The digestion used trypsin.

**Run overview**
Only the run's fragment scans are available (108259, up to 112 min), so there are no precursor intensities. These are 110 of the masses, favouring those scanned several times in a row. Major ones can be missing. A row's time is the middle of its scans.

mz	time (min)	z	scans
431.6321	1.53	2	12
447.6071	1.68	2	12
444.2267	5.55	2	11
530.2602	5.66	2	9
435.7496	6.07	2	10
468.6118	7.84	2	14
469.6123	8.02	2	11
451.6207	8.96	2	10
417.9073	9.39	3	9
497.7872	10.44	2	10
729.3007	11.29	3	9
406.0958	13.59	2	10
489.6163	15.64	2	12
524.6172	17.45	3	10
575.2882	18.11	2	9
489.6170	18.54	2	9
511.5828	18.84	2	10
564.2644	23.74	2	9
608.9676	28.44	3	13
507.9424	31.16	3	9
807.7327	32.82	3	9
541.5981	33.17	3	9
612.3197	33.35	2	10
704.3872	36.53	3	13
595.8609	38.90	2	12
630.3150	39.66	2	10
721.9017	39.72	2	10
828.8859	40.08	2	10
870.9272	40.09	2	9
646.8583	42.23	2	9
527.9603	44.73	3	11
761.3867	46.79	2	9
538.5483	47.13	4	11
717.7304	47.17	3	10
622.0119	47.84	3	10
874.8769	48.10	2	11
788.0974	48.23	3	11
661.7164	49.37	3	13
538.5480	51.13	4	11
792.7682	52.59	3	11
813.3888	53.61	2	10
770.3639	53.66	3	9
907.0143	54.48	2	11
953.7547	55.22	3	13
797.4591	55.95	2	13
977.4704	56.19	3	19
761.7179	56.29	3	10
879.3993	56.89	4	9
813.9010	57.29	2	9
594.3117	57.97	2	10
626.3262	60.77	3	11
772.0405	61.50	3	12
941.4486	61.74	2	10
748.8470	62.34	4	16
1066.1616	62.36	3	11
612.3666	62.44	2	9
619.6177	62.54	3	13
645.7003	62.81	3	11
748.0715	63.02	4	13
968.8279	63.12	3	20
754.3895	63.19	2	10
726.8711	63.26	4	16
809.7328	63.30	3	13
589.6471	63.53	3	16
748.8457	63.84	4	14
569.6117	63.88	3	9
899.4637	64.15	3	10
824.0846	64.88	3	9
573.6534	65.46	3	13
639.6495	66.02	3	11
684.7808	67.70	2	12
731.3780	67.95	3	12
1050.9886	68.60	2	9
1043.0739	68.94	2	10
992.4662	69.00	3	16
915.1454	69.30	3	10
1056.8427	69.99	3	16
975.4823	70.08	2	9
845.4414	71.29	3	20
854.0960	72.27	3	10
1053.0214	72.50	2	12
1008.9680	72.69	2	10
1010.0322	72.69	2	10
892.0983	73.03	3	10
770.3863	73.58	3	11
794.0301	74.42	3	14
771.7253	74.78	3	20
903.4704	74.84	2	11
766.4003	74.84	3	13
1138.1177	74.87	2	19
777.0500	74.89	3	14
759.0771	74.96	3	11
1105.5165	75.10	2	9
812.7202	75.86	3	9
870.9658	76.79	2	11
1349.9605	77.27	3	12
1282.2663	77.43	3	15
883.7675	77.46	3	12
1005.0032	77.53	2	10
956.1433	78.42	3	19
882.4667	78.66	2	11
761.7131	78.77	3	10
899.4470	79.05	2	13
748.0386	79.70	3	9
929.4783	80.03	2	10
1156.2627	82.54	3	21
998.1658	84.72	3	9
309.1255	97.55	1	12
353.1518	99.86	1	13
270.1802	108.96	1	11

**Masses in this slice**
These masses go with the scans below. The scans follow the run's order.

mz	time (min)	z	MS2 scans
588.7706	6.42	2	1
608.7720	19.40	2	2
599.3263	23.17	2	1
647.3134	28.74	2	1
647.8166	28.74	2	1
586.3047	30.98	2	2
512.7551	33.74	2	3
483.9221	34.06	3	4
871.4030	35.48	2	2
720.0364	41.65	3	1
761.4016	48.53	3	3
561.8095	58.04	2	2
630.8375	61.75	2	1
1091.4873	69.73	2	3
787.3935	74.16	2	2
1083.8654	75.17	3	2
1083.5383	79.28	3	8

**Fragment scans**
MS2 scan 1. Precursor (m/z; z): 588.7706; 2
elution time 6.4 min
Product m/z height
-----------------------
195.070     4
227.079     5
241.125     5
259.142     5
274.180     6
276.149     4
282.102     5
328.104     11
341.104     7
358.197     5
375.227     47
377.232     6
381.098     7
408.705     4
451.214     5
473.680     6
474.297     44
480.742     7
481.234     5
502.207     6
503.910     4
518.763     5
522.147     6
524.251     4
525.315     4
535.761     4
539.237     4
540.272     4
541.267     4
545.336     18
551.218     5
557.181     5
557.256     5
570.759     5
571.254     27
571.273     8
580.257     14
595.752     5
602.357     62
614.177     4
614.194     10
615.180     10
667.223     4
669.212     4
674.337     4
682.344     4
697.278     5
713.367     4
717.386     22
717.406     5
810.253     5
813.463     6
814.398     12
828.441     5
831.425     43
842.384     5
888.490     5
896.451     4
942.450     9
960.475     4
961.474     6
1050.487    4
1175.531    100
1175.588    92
Peak identities: 375.23 y3+ +TVR | 474.30 y4+ +V | 545.34 y5+ +A | 602.36 y6+ +G | 717.39 y7+ +D | 831.43 y8+ +N | 960.48 y9+ +E | 480.74 y9++ | 524.25 y10++ +S | 814.40 y8-NH3+ | 942.45 y9-H2O+ | 557.18 b5-H2O+ | 614.19 b6-H2O+ | 615.18 b6-NH3+ | 580.26 precursor-NH3++
Shortlist:
#1 ESENDGAVTVR 99%

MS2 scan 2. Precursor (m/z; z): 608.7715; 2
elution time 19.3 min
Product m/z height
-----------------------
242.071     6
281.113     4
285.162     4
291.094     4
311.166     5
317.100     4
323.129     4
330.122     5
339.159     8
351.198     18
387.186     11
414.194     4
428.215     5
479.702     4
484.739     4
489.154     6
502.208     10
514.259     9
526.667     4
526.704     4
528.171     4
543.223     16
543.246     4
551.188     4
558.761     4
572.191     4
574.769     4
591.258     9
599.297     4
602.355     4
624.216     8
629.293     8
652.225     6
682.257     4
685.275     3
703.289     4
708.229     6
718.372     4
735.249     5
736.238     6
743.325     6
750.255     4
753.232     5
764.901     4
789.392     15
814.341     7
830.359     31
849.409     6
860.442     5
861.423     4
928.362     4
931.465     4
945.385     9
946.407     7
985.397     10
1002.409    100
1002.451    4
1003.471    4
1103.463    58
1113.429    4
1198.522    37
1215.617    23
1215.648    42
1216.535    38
Peak identities: 351.20 y3+ +FGK | 514.26 y4+ +Y | 629.29 y5+ +D | 743.33 y6+ +N | 830.36 y7+ +S | 945.39 y8+ +D | 1002.41 y9+ +G | 1103.46 y10+ +T | 387.19 b4+ | 703.29 b7+ +SND | 928.36 y8-NH3+ | 985.40 y9-NH3+ | 543.22 y10-H2O++ | 685.28 b7-H2O+ | 1216.54 precursor+
Shortlist:
#1 LTGDSNDYFGK 99%

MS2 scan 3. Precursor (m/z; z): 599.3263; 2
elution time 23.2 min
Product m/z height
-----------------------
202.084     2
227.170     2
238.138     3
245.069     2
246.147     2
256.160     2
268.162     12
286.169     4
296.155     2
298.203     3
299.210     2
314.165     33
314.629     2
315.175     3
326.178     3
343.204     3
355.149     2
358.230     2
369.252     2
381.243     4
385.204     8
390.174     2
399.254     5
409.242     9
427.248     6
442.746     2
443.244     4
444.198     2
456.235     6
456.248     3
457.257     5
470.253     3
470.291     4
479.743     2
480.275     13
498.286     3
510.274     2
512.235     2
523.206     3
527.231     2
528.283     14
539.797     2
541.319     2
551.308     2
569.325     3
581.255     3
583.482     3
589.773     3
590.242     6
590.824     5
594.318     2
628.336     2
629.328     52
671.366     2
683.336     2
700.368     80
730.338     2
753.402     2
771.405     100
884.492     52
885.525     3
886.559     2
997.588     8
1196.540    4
Peak identities: 343.20 y3+ +PAR | 457.26 y4+ +N | 528.28 y5+ +A | 629.33 y6+ +T | 315.18 y6++ | 700.37 y7+ +A | 771.41 y8+ +A | 884.49 y9+ +L | 442.75 y9++ | 997.59 y10+ +I | 314.17 b3+ +EAI | 427.25 b4+ +L | 498.29 b5+ +A | 569.33 b6+ +A | 326.18 y3-NH3+ | 683.34 y7-NH3+ | 753.40 y8-H2O+ | 296.16 b3-H2O+ | 409.24 b4-H2O+ | 480.28 b5-H2O+ | 551.31 b6-H2O+ | 286.17 a3+ | 399.25 a4+ | 470.29 a5+ | 590.82 precursor-NH3++
Shortlist:
#1 EAILAATANPAR 99%

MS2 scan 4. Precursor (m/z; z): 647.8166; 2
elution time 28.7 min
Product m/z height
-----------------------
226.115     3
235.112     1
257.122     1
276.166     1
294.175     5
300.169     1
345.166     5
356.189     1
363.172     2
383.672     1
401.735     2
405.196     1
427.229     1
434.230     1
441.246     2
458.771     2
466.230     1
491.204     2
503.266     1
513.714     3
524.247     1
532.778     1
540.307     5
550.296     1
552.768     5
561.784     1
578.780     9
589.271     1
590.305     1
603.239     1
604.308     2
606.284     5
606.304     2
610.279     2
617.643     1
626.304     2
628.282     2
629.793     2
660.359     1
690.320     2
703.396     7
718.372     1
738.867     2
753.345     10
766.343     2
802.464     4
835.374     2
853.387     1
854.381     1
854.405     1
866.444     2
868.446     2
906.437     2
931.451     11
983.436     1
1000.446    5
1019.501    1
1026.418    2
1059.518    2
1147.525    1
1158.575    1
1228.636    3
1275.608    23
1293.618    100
Peak identities: 441.25 y3+ +FFK | 604.31 y4+ +Y | 931.45 y7+ +PET | 466.23 y7++ | 1059.52 y8+ +Q | 578.78 y9++ +P | 363.17 b3+ +HPQ | 589.27 b5+ +PE | 690.32 b6+ +T | 853.39 b7+ +Y | 1000.45 b8+ +F | 1147.53 b9+ +F | 345.17 b3-H2O+ | 835.37 b7-H2O+ | 983.44 b8-NH3+ | 1293.62 precursor+
Shortlist:
#1 HPQPETYFFK picked at isotope +1 99%

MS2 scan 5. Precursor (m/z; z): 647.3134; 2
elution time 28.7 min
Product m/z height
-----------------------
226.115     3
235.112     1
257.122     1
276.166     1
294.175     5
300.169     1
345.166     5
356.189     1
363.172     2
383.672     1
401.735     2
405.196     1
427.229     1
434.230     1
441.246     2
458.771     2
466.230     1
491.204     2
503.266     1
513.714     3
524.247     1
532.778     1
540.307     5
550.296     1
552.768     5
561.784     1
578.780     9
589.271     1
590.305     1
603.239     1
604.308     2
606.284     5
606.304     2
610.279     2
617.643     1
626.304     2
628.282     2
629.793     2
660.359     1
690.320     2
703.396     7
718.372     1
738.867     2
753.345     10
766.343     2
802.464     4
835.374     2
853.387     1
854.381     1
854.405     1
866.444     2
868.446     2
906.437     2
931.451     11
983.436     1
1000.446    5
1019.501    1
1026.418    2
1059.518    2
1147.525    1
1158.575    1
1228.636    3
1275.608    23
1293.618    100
Peak identities: 441.25 y3+ +FFK | 604.31 y4+ +Y | 931.45 y7+ +PET | 466.23 y7++ | 1059.52 y8+ +Q | 578.78 y9++ +P | 363.17 b3+ +HPQ | 589.27 b5+ +PE | 690.32 b6+ +T | 853.39 b7+ +Y | 1000.45 b8+ +F | 1147.53 b9+ +F | 345.17 b3-H2O+ | 835.37 b7-H2O+ | 983.44 b8-NH3+ | 1293.62 precursor+
Shortlist:
#1 HPQPETYFFK 99%

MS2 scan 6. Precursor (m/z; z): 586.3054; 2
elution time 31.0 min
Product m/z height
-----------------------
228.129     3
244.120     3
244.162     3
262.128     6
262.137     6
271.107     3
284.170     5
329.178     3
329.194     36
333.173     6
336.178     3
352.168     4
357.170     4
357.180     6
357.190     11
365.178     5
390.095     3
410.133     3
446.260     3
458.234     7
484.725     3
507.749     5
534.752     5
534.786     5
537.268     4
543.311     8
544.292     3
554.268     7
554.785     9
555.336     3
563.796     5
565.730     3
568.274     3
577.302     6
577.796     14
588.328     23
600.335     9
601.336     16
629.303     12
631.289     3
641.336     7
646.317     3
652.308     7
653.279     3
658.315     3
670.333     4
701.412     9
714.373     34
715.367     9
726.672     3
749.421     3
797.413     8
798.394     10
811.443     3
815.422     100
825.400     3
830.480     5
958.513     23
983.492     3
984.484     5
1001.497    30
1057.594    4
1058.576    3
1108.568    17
Peak identities: 262.14 y2+ +DK | 333.17 y3+ +A | 446.26 y4+ +I | 543.31 y5+ +P | 600.34 y6+ +G | 714.37 y7+ +N | 815.42 y8+ +T | 1001.50 y9+ +W | 357.19 b2+ +(+57.02)-LW | 458.23 b3+ +T | 629.30 b5+ +NG | 797.41 y8-H2O+ | 798.39 y8-NH3+ | 983.49 y9-H2O+ | 984.48 y9-NH3+ | 554.27 b4-H2O+ | 329.19 a2+ | 577.30 precursor-H2O++ | 577.80 precursor-NH3++
Shortlist:
#1 (+57.02)-LWTNGPIADK 85%
#2 none of these 15%

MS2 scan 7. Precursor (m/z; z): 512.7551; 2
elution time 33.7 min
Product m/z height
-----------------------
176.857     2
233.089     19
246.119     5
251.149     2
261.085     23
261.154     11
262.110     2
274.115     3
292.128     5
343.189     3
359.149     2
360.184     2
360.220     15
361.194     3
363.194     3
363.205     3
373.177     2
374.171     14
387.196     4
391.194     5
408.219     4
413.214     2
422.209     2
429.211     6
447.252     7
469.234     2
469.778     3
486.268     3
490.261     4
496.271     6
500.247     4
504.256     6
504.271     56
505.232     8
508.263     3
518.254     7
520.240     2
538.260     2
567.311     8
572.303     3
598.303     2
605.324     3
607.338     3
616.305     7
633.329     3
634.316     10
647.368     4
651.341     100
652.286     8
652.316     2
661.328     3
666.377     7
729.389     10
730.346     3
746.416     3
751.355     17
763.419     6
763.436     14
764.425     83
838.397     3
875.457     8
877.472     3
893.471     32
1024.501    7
Peak identities: 261.15 y2+ +NK | 360.22 y3+ +V | 447.25 y4+ +S | 504.27 y5+ +G | 651.34 y6+ +F | 764.43 y7+ +L | 893.47 y8+ +E | 261.09 b2+ +ME | 374.17 b3+ +L | 486.27 y5-H2O+ | 633.33 y6-H2O+ | 634.32 y6-NH3+ | 746.42 y7-H2O+ | 875.46 y8-H2O+ | 1024.50 precursor+ | 274.12 int. FGS-H2O | 292.13 int. FGS | 391.19 int. FGSV
Shortlist:
#1 MELFGSVNK 99%

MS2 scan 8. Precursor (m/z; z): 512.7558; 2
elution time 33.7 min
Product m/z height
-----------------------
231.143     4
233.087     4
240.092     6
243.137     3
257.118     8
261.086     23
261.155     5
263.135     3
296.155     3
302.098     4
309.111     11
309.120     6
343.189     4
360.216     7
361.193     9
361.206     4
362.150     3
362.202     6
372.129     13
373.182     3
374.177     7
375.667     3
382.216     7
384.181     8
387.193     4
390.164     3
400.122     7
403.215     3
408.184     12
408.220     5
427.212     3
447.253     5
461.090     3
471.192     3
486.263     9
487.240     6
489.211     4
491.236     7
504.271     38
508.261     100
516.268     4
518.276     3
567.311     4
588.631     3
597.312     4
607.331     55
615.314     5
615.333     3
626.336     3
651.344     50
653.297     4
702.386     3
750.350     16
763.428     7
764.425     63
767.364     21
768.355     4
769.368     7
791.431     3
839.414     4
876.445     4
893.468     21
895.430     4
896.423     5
Same precursor as scan 7 and at about the same time. Shared peaks include that scan's b3+, y2+, y3+, y4+, y5+, y6+, y7+ and y8+.
Peak identities: 261.16 y2+ +NK | 360.22 y3+ +V | 447.25 y4+ +S | 504.27 y5+ +G | 651.34 y6+ +F | 764.43 y7+ +L | 893.47 y8+ +E | 261.09 b2+ +ME | 374.18 b3+ +L | 343.19 y3-NH3+ | 486.26 y5-H2O+ | 487.24 y5-NH3+ | 876.45 y8-NH3+
Shortlist:
#1 MELFGSVNK 99%

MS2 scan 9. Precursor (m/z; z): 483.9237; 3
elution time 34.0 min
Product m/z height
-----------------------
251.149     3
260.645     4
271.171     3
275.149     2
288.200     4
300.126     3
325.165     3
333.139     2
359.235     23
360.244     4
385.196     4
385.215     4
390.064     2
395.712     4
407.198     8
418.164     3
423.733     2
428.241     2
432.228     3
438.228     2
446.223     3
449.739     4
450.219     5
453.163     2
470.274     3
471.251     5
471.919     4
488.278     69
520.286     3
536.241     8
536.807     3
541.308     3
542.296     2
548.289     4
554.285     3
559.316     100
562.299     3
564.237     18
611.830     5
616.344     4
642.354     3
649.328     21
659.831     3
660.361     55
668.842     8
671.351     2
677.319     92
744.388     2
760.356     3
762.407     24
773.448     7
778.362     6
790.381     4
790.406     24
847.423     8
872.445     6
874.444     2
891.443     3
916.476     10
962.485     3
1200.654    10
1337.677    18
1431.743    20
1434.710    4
Peak identities: 288.20 y2+ +LR | 359.24 y3+ +A | 488.28 y4+ +E | 559.32 y5+ +A | 660.36 y6+ +T | 773.45 y7+ +L | 668.84 y11++ | 385.22 b3+ +IDR | 677.32 b5+ +YE | 790.41 b6+ +L | 395.71 b6++ | 891.44 b7+ +T | 446.22 b7++ | 962.49 b8+ +A | 271.17 y2-NH3+ | 470.27 y4-H2O+ | 471.25 y4-NH3+ | 541.31 y5-H2O+ | 542.30 y5-NH3+ | 642.35 y6-H2O+ | 659.83 y11-H2O++ | 649.33 a5+ | 762.41 a6+ | 564.24 int. DRYE
Shortlist:
#1 IDRYELTAEALR 99%

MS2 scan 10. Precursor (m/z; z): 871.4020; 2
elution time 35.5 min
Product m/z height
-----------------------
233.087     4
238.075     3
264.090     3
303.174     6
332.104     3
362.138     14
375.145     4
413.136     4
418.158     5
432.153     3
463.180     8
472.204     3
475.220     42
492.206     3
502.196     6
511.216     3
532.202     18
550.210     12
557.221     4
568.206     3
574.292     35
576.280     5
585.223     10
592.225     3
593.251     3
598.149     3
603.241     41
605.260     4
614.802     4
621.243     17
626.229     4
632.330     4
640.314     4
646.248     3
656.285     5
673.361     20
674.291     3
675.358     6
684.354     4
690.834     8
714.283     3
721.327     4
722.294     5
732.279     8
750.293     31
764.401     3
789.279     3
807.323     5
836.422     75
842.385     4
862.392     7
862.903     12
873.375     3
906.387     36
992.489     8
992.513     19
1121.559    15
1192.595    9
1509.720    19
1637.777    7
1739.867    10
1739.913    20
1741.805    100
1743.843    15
Peak identities: 303.17 y3+ +GAR | 475.22 y5+ +GD | 574.29 y6+ +V | 673.36 y7+ +V | 836.42 y8+ +Y | 992.51 y10+ +GV | 1121.56 y11+ +E | 1192.60 y12+ +A | 640.31 y13++ +S | 690.83 y14++ +T | 1509.72 y15+ +E | 362.14 b3+ +TME | 463.18 b4+ +T | 550.21 b5+ +S | 621.24 b6+ +A | 750.29 b7+ +E | 807.32 b8+ +G | 906.39 b9+ +V | 532.20 b5-H2O+ | 603.24 b6-H2O+ | 732.28 b7-H2O+ | 862.39 precursor-H2O++ | 862.90 precursor-NH3++ | 1741.81 precursor+
Shortlist:
#1 TMETSAEGVYVVGDGAR 99%

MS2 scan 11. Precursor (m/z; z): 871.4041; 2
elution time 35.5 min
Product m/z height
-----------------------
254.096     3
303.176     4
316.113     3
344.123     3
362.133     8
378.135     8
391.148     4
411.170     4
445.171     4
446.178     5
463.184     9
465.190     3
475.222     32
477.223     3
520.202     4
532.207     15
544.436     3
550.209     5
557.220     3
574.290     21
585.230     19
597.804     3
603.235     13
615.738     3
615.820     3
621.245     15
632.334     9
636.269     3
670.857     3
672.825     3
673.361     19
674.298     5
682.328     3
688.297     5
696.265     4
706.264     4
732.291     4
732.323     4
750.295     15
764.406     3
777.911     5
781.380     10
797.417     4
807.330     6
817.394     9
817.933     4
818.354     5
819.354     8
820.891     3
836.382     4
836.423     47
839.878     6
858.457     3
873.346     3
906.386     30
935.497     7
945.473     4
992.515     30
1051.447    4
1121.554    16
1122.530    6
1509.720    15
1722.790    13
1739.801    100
Same precursor as scan 10 and at about the same time. Recurring here: that scan's y3+, y5+, y6+, y7+, y8+, y10+, y11+ and y15+.
Peak identities: 303.18 y3+ +GAR | 475.22 y5+ +GD | 574.29 y6+ +V | 673.36 y7+ +V | 836.42 y8+ +Y | 935.50 y9+ +V | 992.52 y10+ +G | 1121.55 y11+ +E | 1509.72 y15+ | 820.89 y16++ +M | 362.13 b3+ +TME | 463.18 b4+ +T | 550.21 b5+ +S | 621.25 b6+ +A | 750.30 b7+ +E | 807.33 b8+ +G | 906.39 b9+ +V | 682.33 y14-NH3++ | 344.12 b3-H2O+ | 445.17 b4-H2O+ | 532.21 b5-H2O+ | 603.24 b6-H2O+ | 732.29 b7-H2O+ | 1051.45 b10-H2O+
Shortlist:
#1 TMETSAEGVYVVGDGAR 99%

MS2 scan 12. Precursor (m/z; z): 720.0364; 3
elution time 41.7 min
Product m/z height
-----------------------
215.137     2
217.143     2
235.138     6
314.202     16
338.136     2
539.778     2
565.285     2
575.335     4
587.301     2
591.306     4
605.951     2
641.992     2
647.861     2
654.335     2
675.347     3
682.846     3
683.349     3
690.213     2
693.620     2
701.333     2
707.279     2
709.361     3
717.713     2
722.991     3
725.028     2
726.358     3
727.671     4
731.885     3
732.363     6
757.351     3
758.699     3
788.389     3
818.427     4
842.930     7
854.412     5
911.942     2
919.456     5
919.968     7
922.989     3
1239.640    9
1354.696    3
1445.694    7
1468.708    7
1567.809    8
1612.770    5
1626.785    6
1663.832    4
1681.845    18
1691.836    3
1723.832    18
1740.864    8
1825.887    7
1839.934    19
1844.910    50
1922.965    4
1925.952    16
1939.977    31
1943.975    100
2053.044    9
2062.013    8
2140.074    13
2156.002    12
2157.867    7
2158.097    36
Peak identities: 575.34 y5+ | 818.43 y7+ +NE | 919.46 y8+ +T | 1354.70 y12+ | 1468.71 y13+ +N | 1567.81 y14+ +V | 1681.85 y15+ +N | 1844.91 y16+ +Y | 1943.98 y17+ +V | 215.14 b2+ +TI | 314.20 b3+ +V | 591.31 b5+ +YN | 1239.64 b11+ | 1939.98 b17+ | 2053.04 b18+ +I | 726.36 y13-NH3++ | 1663.83 y15-H2O+ | 1925.95 y17-H2O+ | 1922.97 b17-NH3+ | 2158.10 precursor+
Shortlist:
#1 TIVYNVNHQGLTNEDKIIS 99%

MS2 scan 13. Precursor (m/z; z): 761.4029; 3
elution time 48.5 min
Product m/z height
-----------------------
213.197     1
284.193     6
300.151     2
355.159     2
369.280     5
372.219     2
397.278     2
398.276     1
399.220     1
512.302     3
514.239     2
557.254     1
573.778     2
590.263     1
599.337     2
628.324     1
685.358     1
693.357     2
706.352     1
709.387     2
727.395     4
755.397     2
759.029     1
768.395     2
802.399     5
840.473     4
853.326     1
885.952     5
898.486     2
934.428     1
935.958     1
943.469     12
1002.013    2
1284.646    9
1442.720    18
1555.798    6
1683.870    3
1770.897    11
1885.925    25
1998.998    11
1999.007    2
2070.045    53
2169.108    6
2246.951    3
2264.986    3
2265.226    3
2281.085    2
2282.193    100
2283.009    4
Peak identities: 372.22 y4+ | 802.40 y8+ | 1284.65 y13+ | 693.36 y14++ +T | 1442.72 y15+ +G | 1555.80 y16+ +L | 1683.87 y17+ +Q | 1770.90 y18+ +S | 885.95 y18++ | 1885.93 y19+ +D | 943.47 y19++ | 1999.01 y20+ +I | 2070.05 y21+ +A | 2169.11 y22+ +V | 284.19 b3+ +LVA | 397.28 b4+ +I | 512.30 b5+ +D | 599.34 b6+ +S | 727.40 b7+ +Q | 840.47 b8+ +L | 709.39 b7-H2O+ | 755.40 precursor-H2O+++ | 2282.19 precursor+ | 300.15 int. AID | 355.16 int. PAEG | 399.22 int. VAID
Shortlist:
#1 LVAIDSQLGTPAEGKPFGEGPAK 99%

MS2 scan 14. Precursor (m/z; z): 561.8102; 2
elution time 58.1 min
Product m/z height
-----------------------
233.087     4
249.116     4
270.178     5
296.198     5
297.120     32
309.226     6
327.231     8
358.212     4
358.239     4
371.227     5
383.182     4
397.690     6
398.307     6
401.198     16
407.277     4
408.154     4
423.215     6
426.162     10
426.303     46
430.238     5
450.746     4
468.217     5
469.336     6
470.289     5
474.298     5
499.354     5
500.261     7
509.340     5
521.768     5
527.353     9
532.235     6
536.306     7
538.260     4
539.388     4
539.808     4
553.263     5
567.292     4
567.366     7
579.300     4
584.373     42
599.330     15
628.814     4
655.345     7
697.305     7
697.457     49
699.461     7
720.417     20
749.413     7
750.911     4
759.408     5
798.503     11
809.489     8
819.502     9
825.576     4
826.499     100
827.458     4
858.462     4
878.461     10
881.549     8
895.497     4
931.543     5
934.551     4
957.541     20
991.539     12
Peak identities: 426.16 y3+ +EMF | 426.30 b4+ | 527.35 b5+ +T | 584.37 b6+ +G | 697.46 b7+ +I | 826.50 b8+ +E | 957.54 b9+ +M | 408.15 y3-H2O+ | 309.23 b3-H2O+ | 509.34 b5-H2O+ | 398.31 a4+ | 499.35 a5+ | 798.50 a8+ | 371.23 int. VTGI | 401.20 int. TGIE
Shortlist:
#1 KVVVTGIEMF 99%

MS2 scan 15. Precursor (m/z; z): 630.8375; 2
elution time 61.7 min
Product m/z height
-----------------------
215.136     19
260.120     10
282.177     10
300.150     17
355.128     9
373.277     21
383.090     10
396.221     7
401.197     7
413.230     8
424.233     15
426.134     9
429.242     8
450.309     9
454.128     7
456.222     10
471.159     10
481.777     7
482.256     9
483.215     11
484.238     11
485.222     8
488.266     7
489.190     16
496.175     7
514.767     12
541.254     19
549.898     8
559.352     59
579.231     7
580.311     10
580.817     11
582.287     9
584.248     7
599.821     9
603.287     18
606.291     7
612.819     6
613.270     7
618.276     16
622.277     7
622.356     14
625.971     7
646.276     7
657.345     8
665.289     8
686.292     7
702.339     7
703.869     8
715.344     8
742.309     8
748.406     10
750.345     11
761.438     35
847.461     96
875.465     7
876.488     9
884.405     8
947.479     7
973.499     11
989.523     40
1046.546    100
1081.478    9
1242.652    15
Peak identities: 373.28 y3+ +LLK | 559.35 y4+ +W | 761.44 y6+ +MA | 875.47 y7+ +N | 989.52 y8+ +N | 1046.55 y9+ +G | 580.31 y10++ +L | 215.14 b2+ +TL | 483.22 b5-NH3+ | 613.27 b6-H2O+ | 580.82 y10++ 13C
Shortlist:
#1 TLGNNMAWLLK 99%

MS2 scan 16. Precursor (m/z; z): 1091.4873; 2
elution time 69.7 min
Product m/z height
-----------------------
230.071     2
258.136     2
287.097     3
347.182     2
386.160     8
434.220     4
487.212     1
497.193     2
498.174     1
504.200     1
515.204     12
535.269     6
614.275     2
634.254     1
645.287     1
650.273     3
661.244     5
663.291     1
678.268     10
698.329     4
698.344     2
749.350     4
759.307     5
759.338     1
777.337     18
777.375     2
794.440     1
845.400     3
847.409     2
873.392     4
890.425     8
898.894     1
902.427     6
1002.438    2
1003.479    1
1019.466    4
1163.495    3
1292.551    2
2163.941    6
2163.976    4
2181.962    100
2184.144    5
Peak identities: 434.22 y4+ | 535.27 y5+ +T | 698.33 y6+ +Y | 845.40 y7+ +F | 902.43 y8+ +G | 1003.48 y9+ +T | 1163.50 y10+ +C(+57.02) | 1292.55 y11+ +E | 898.89 y15++ | 287.10 b3+ +NDG | 386.16 b4+ +V | 515.20 b5+ +E | 678.27 b6+ +Y | 777.34 b7+ +V | 890.43 b8+ +L | 1019.47 b9+ +E | 497.19 b5-H2O+ | 498.17 b5-NH3+ | 661.24 b6-NH3+ | 759.34 b7-H2O+ | 873.39 b8-NH3+ | 1002.44 b9-NH3+ | 487.21 a5+ | 650.27 a6+ | 2181.96 precursor+
Shortlist:
#1 NDGVEYVLEC(+57.02)TGFYTSAEK 99%

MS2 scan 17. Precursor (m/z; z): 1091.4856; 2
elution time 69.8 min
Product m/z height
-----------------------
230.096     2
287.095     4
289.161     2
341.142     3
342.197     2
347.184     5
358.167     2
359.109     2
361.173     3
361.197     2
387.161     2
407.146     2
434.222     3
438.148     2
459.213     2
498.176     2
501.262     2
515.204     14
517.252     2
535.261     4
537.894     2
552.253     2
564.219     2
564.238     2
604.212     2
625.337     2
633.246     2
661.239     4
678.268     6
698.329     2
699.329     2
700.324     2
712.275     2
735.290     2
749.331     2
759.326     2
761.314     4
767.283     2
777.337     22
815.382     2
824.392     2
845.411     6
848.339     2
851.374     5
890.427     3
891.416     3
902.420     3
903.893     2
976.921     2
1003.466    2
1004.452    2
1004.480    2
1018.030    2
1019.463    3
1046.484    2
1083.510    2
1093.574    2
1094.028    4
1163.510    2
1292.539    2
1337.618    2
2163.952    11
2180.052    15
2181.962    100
Same precursor as scan 16 and at about the same time. The peaks in common include that scan's b7+, b8+, b9+, y4+, y6+, y8+, y9+ and y11+.
Peak identities: 434.22 y4+ | 698.33 y6+ +YT | 902.42 y8+ +GF | 1003.47 y9+ +T | 1292.54 y11+ +EC(+57.02) | 287.10 b3+ +NDG | 515.20 b5+ +VE | 678.27 b6+ +Y | 777.34 b7+ +V | 890.43 b8+ +L | 1019.46 b9+ +E | 498.18 b5-NH3+ | 661.24 b6-NH3+ | 759.33 b7-H2O+ | 2181.96 precursor+
Shortlist:
#1 NDGVEYVLEC(+57.02)TGFYTSAEK 99%

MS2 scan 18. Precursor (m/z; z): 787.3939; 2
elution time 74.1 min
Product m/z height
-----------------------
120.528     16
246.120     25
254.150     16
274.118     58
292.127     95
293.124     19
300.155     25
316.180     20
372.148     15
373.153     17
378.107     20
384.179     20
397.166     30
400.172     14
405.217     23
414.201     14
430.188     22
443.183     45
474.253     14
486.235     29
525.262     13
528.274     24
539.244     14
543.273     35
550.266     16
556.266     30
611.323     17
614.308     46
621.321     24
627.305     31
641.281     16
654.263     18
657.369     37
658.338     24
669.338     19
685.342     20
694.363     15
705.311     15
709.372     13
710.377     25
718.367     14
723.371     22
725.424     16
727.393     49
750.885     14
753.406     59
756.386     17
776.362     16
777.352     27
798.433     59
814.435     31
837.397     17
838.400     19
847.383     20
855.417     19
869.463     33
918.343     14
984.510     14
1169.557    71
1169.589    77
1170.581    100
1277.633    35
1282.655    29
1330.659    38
Peak identities: 292.13 y2+ +C(+57.02)I | 405.22 y3+ +I | 705.31 y6+ +NDA | 776.36 y7+ +A | 847.38 y8+ +A | 543.27 b5+ | 727.39 b7+ +LA | 798.43 b8+ +A | 869.46 b9+ +A | 1169.59 b12+ +NDA | 1282.66 b13+ +I | 274.12 y2-H2O+ | 525.26 b5-H2O+ | 709.37 b7-H2O+ | 710.38 b7-NH3+ | 300.16 int. DLA | 372.15 int. AAND | 430.19 int. SNID
Shortlist:
#1 ISNIDLAAANDAIC(+57.02)I 85%
#2 none of these 15%

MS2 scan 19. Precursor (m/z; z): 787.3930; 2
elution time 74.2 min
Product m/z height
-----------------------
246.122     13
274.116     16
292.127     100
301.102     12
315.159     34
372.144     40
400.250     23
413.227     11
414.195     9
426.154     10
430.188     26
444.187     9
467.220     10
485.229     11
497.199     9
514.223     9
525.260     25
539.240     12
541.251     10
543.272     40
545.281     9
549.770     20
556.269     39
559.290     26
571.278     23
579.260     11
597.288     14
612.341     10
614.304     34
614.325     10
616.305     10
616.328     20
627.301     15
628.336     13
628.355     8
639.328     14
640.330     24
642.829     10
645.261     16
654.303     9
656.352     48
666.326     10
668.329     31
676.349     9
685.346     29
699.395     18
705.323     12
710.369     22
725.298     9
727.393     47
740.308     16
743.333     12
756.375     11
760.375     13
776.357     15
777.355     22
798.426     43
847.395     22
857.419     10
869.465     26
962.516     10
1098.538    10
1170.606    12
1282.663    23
Same precursor as scan 18 and at about the same time. Recurring here: scan 18's b7+, b8+, b9+, b13+, y2+, y6+, y7+ and y8+.
Peak identities: 292.13 y2+ +C(+57.02)I | 705.32 y6+ | 776.36 y7+ +A | 847.40 y8+ +A | 315.16 b3+ +ISN | 543.27 b5+ +ID | 656.35 b6+ +L | 727.39 b7+ +A | 798.43 b8+ +A | 869.47 b9+ +A | 1098.54 b11+ +ND | 1282.66 b13+ +AI | 525.26 b5-H2O+ | 639.33 b6-NH3+ | 710.37 b7-NH3+ | 699.40 a7+ | 414.20 int. NDAI | 430.19 int. SNID
Shortlist:
#1 ISNIDLAAANDAIC(+57.02)I 99%

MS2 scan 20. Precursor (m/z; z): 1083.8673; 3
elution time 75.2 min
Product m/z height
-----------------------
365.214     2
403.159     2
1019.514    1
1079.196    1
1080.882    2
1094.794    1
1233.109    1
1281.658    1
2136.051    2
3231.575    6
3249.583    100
Peak identities: 365.21 y3+ +AFK | 403.16 b3+ +EC(+57.02)I
Shortlist:
#1 EC(+57.02)INTAVVNIVNGADKESALQEAQDTLAFK picked at isotope +1 25%
#2 EC(+57.02)INTAVVNIVN(+0.98)GADKESALQEAQDTLAFK 20%
#3 EC(+57.02)INTAVVNIVNGADKESALQ(+0.98)EAQDTLAFK 5%
#4 none of these 50%

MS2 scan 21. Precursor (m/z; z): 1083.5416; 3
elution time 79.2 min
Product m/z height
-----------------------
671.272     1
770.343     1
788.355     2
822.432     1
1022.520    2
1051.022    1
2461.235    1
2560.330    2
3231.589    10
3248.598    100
Peak identities: 822.43 y7+ | 1022.52 y9+ +EA | 2461.24 y23+ | 2560.33 y24+ +V | 788.36 b7+ | 671.27 b6-H2O+ | 770.34 b7-H2O+ | 3248.60 precursor+
Shortlist:
#1 EC(+57.02)INTAVVNIVNGADKESALQEAQDTLAFK 60%
#2 none of these 40%

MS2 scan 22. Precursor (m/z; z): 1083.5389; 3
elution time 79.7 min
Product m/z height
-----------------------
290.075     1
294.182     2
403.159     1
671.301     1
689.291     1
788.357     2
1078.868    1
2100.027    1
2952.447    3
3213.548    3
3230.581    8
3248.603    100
Peak identities: 294.18 y2+ +FK | 290.08 b2+ +EC(+57.02) | 403.16 b3+ +I | 689.29 b6+ +NTA | 788.36 b7+ +V | 3248.60 precursor+
Shortlist:
#1 EC(+57.02)INTAVVNIVNGADKESALQEAQDTLAFK 60%
#2 none of these 40%

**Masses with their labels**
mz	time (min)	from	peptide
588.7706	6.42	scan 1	ESENDGAVTVR
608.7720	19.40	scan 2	LTGDSNDYFGK
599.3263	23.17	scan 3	EAILAATANPAR
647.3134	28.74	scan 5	HPQPETYFFK
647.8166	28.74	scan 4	HPQPETYFFK picked at isotope +1
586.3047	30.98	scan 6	(+57.02)-LWTNGPIADK
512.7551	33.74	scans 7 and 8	MELFGSVNK
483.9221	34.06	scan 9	IDRYELTAEALR
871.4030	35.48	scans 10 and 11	TMETSAEGVYVVGDGAR
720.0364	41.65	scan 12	TIVYNVNHQGLTNEDKIIS
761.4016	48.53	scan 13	LVAIDSQLGTPAEGKPFGEGPAK
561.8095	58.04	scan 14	KVVVTGIEMF
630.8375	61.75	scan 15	TLGNNMAWLLK
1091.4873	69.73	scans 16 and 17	NDGVEYVLEC(+57.02)TGFYTSAEK
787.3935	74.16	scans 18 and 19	ISNIDLAAANDAIC(+57.02)I
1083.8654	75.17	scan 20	EC(+57.02)INTAVVNIVNGADKESALQEAQDTLAFK picked at isotope +1 (only a guess)
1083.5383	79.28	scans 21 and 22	EC(+57.02)INTAVVNIVNGADKESALQEAQDTLAFK (uncertain)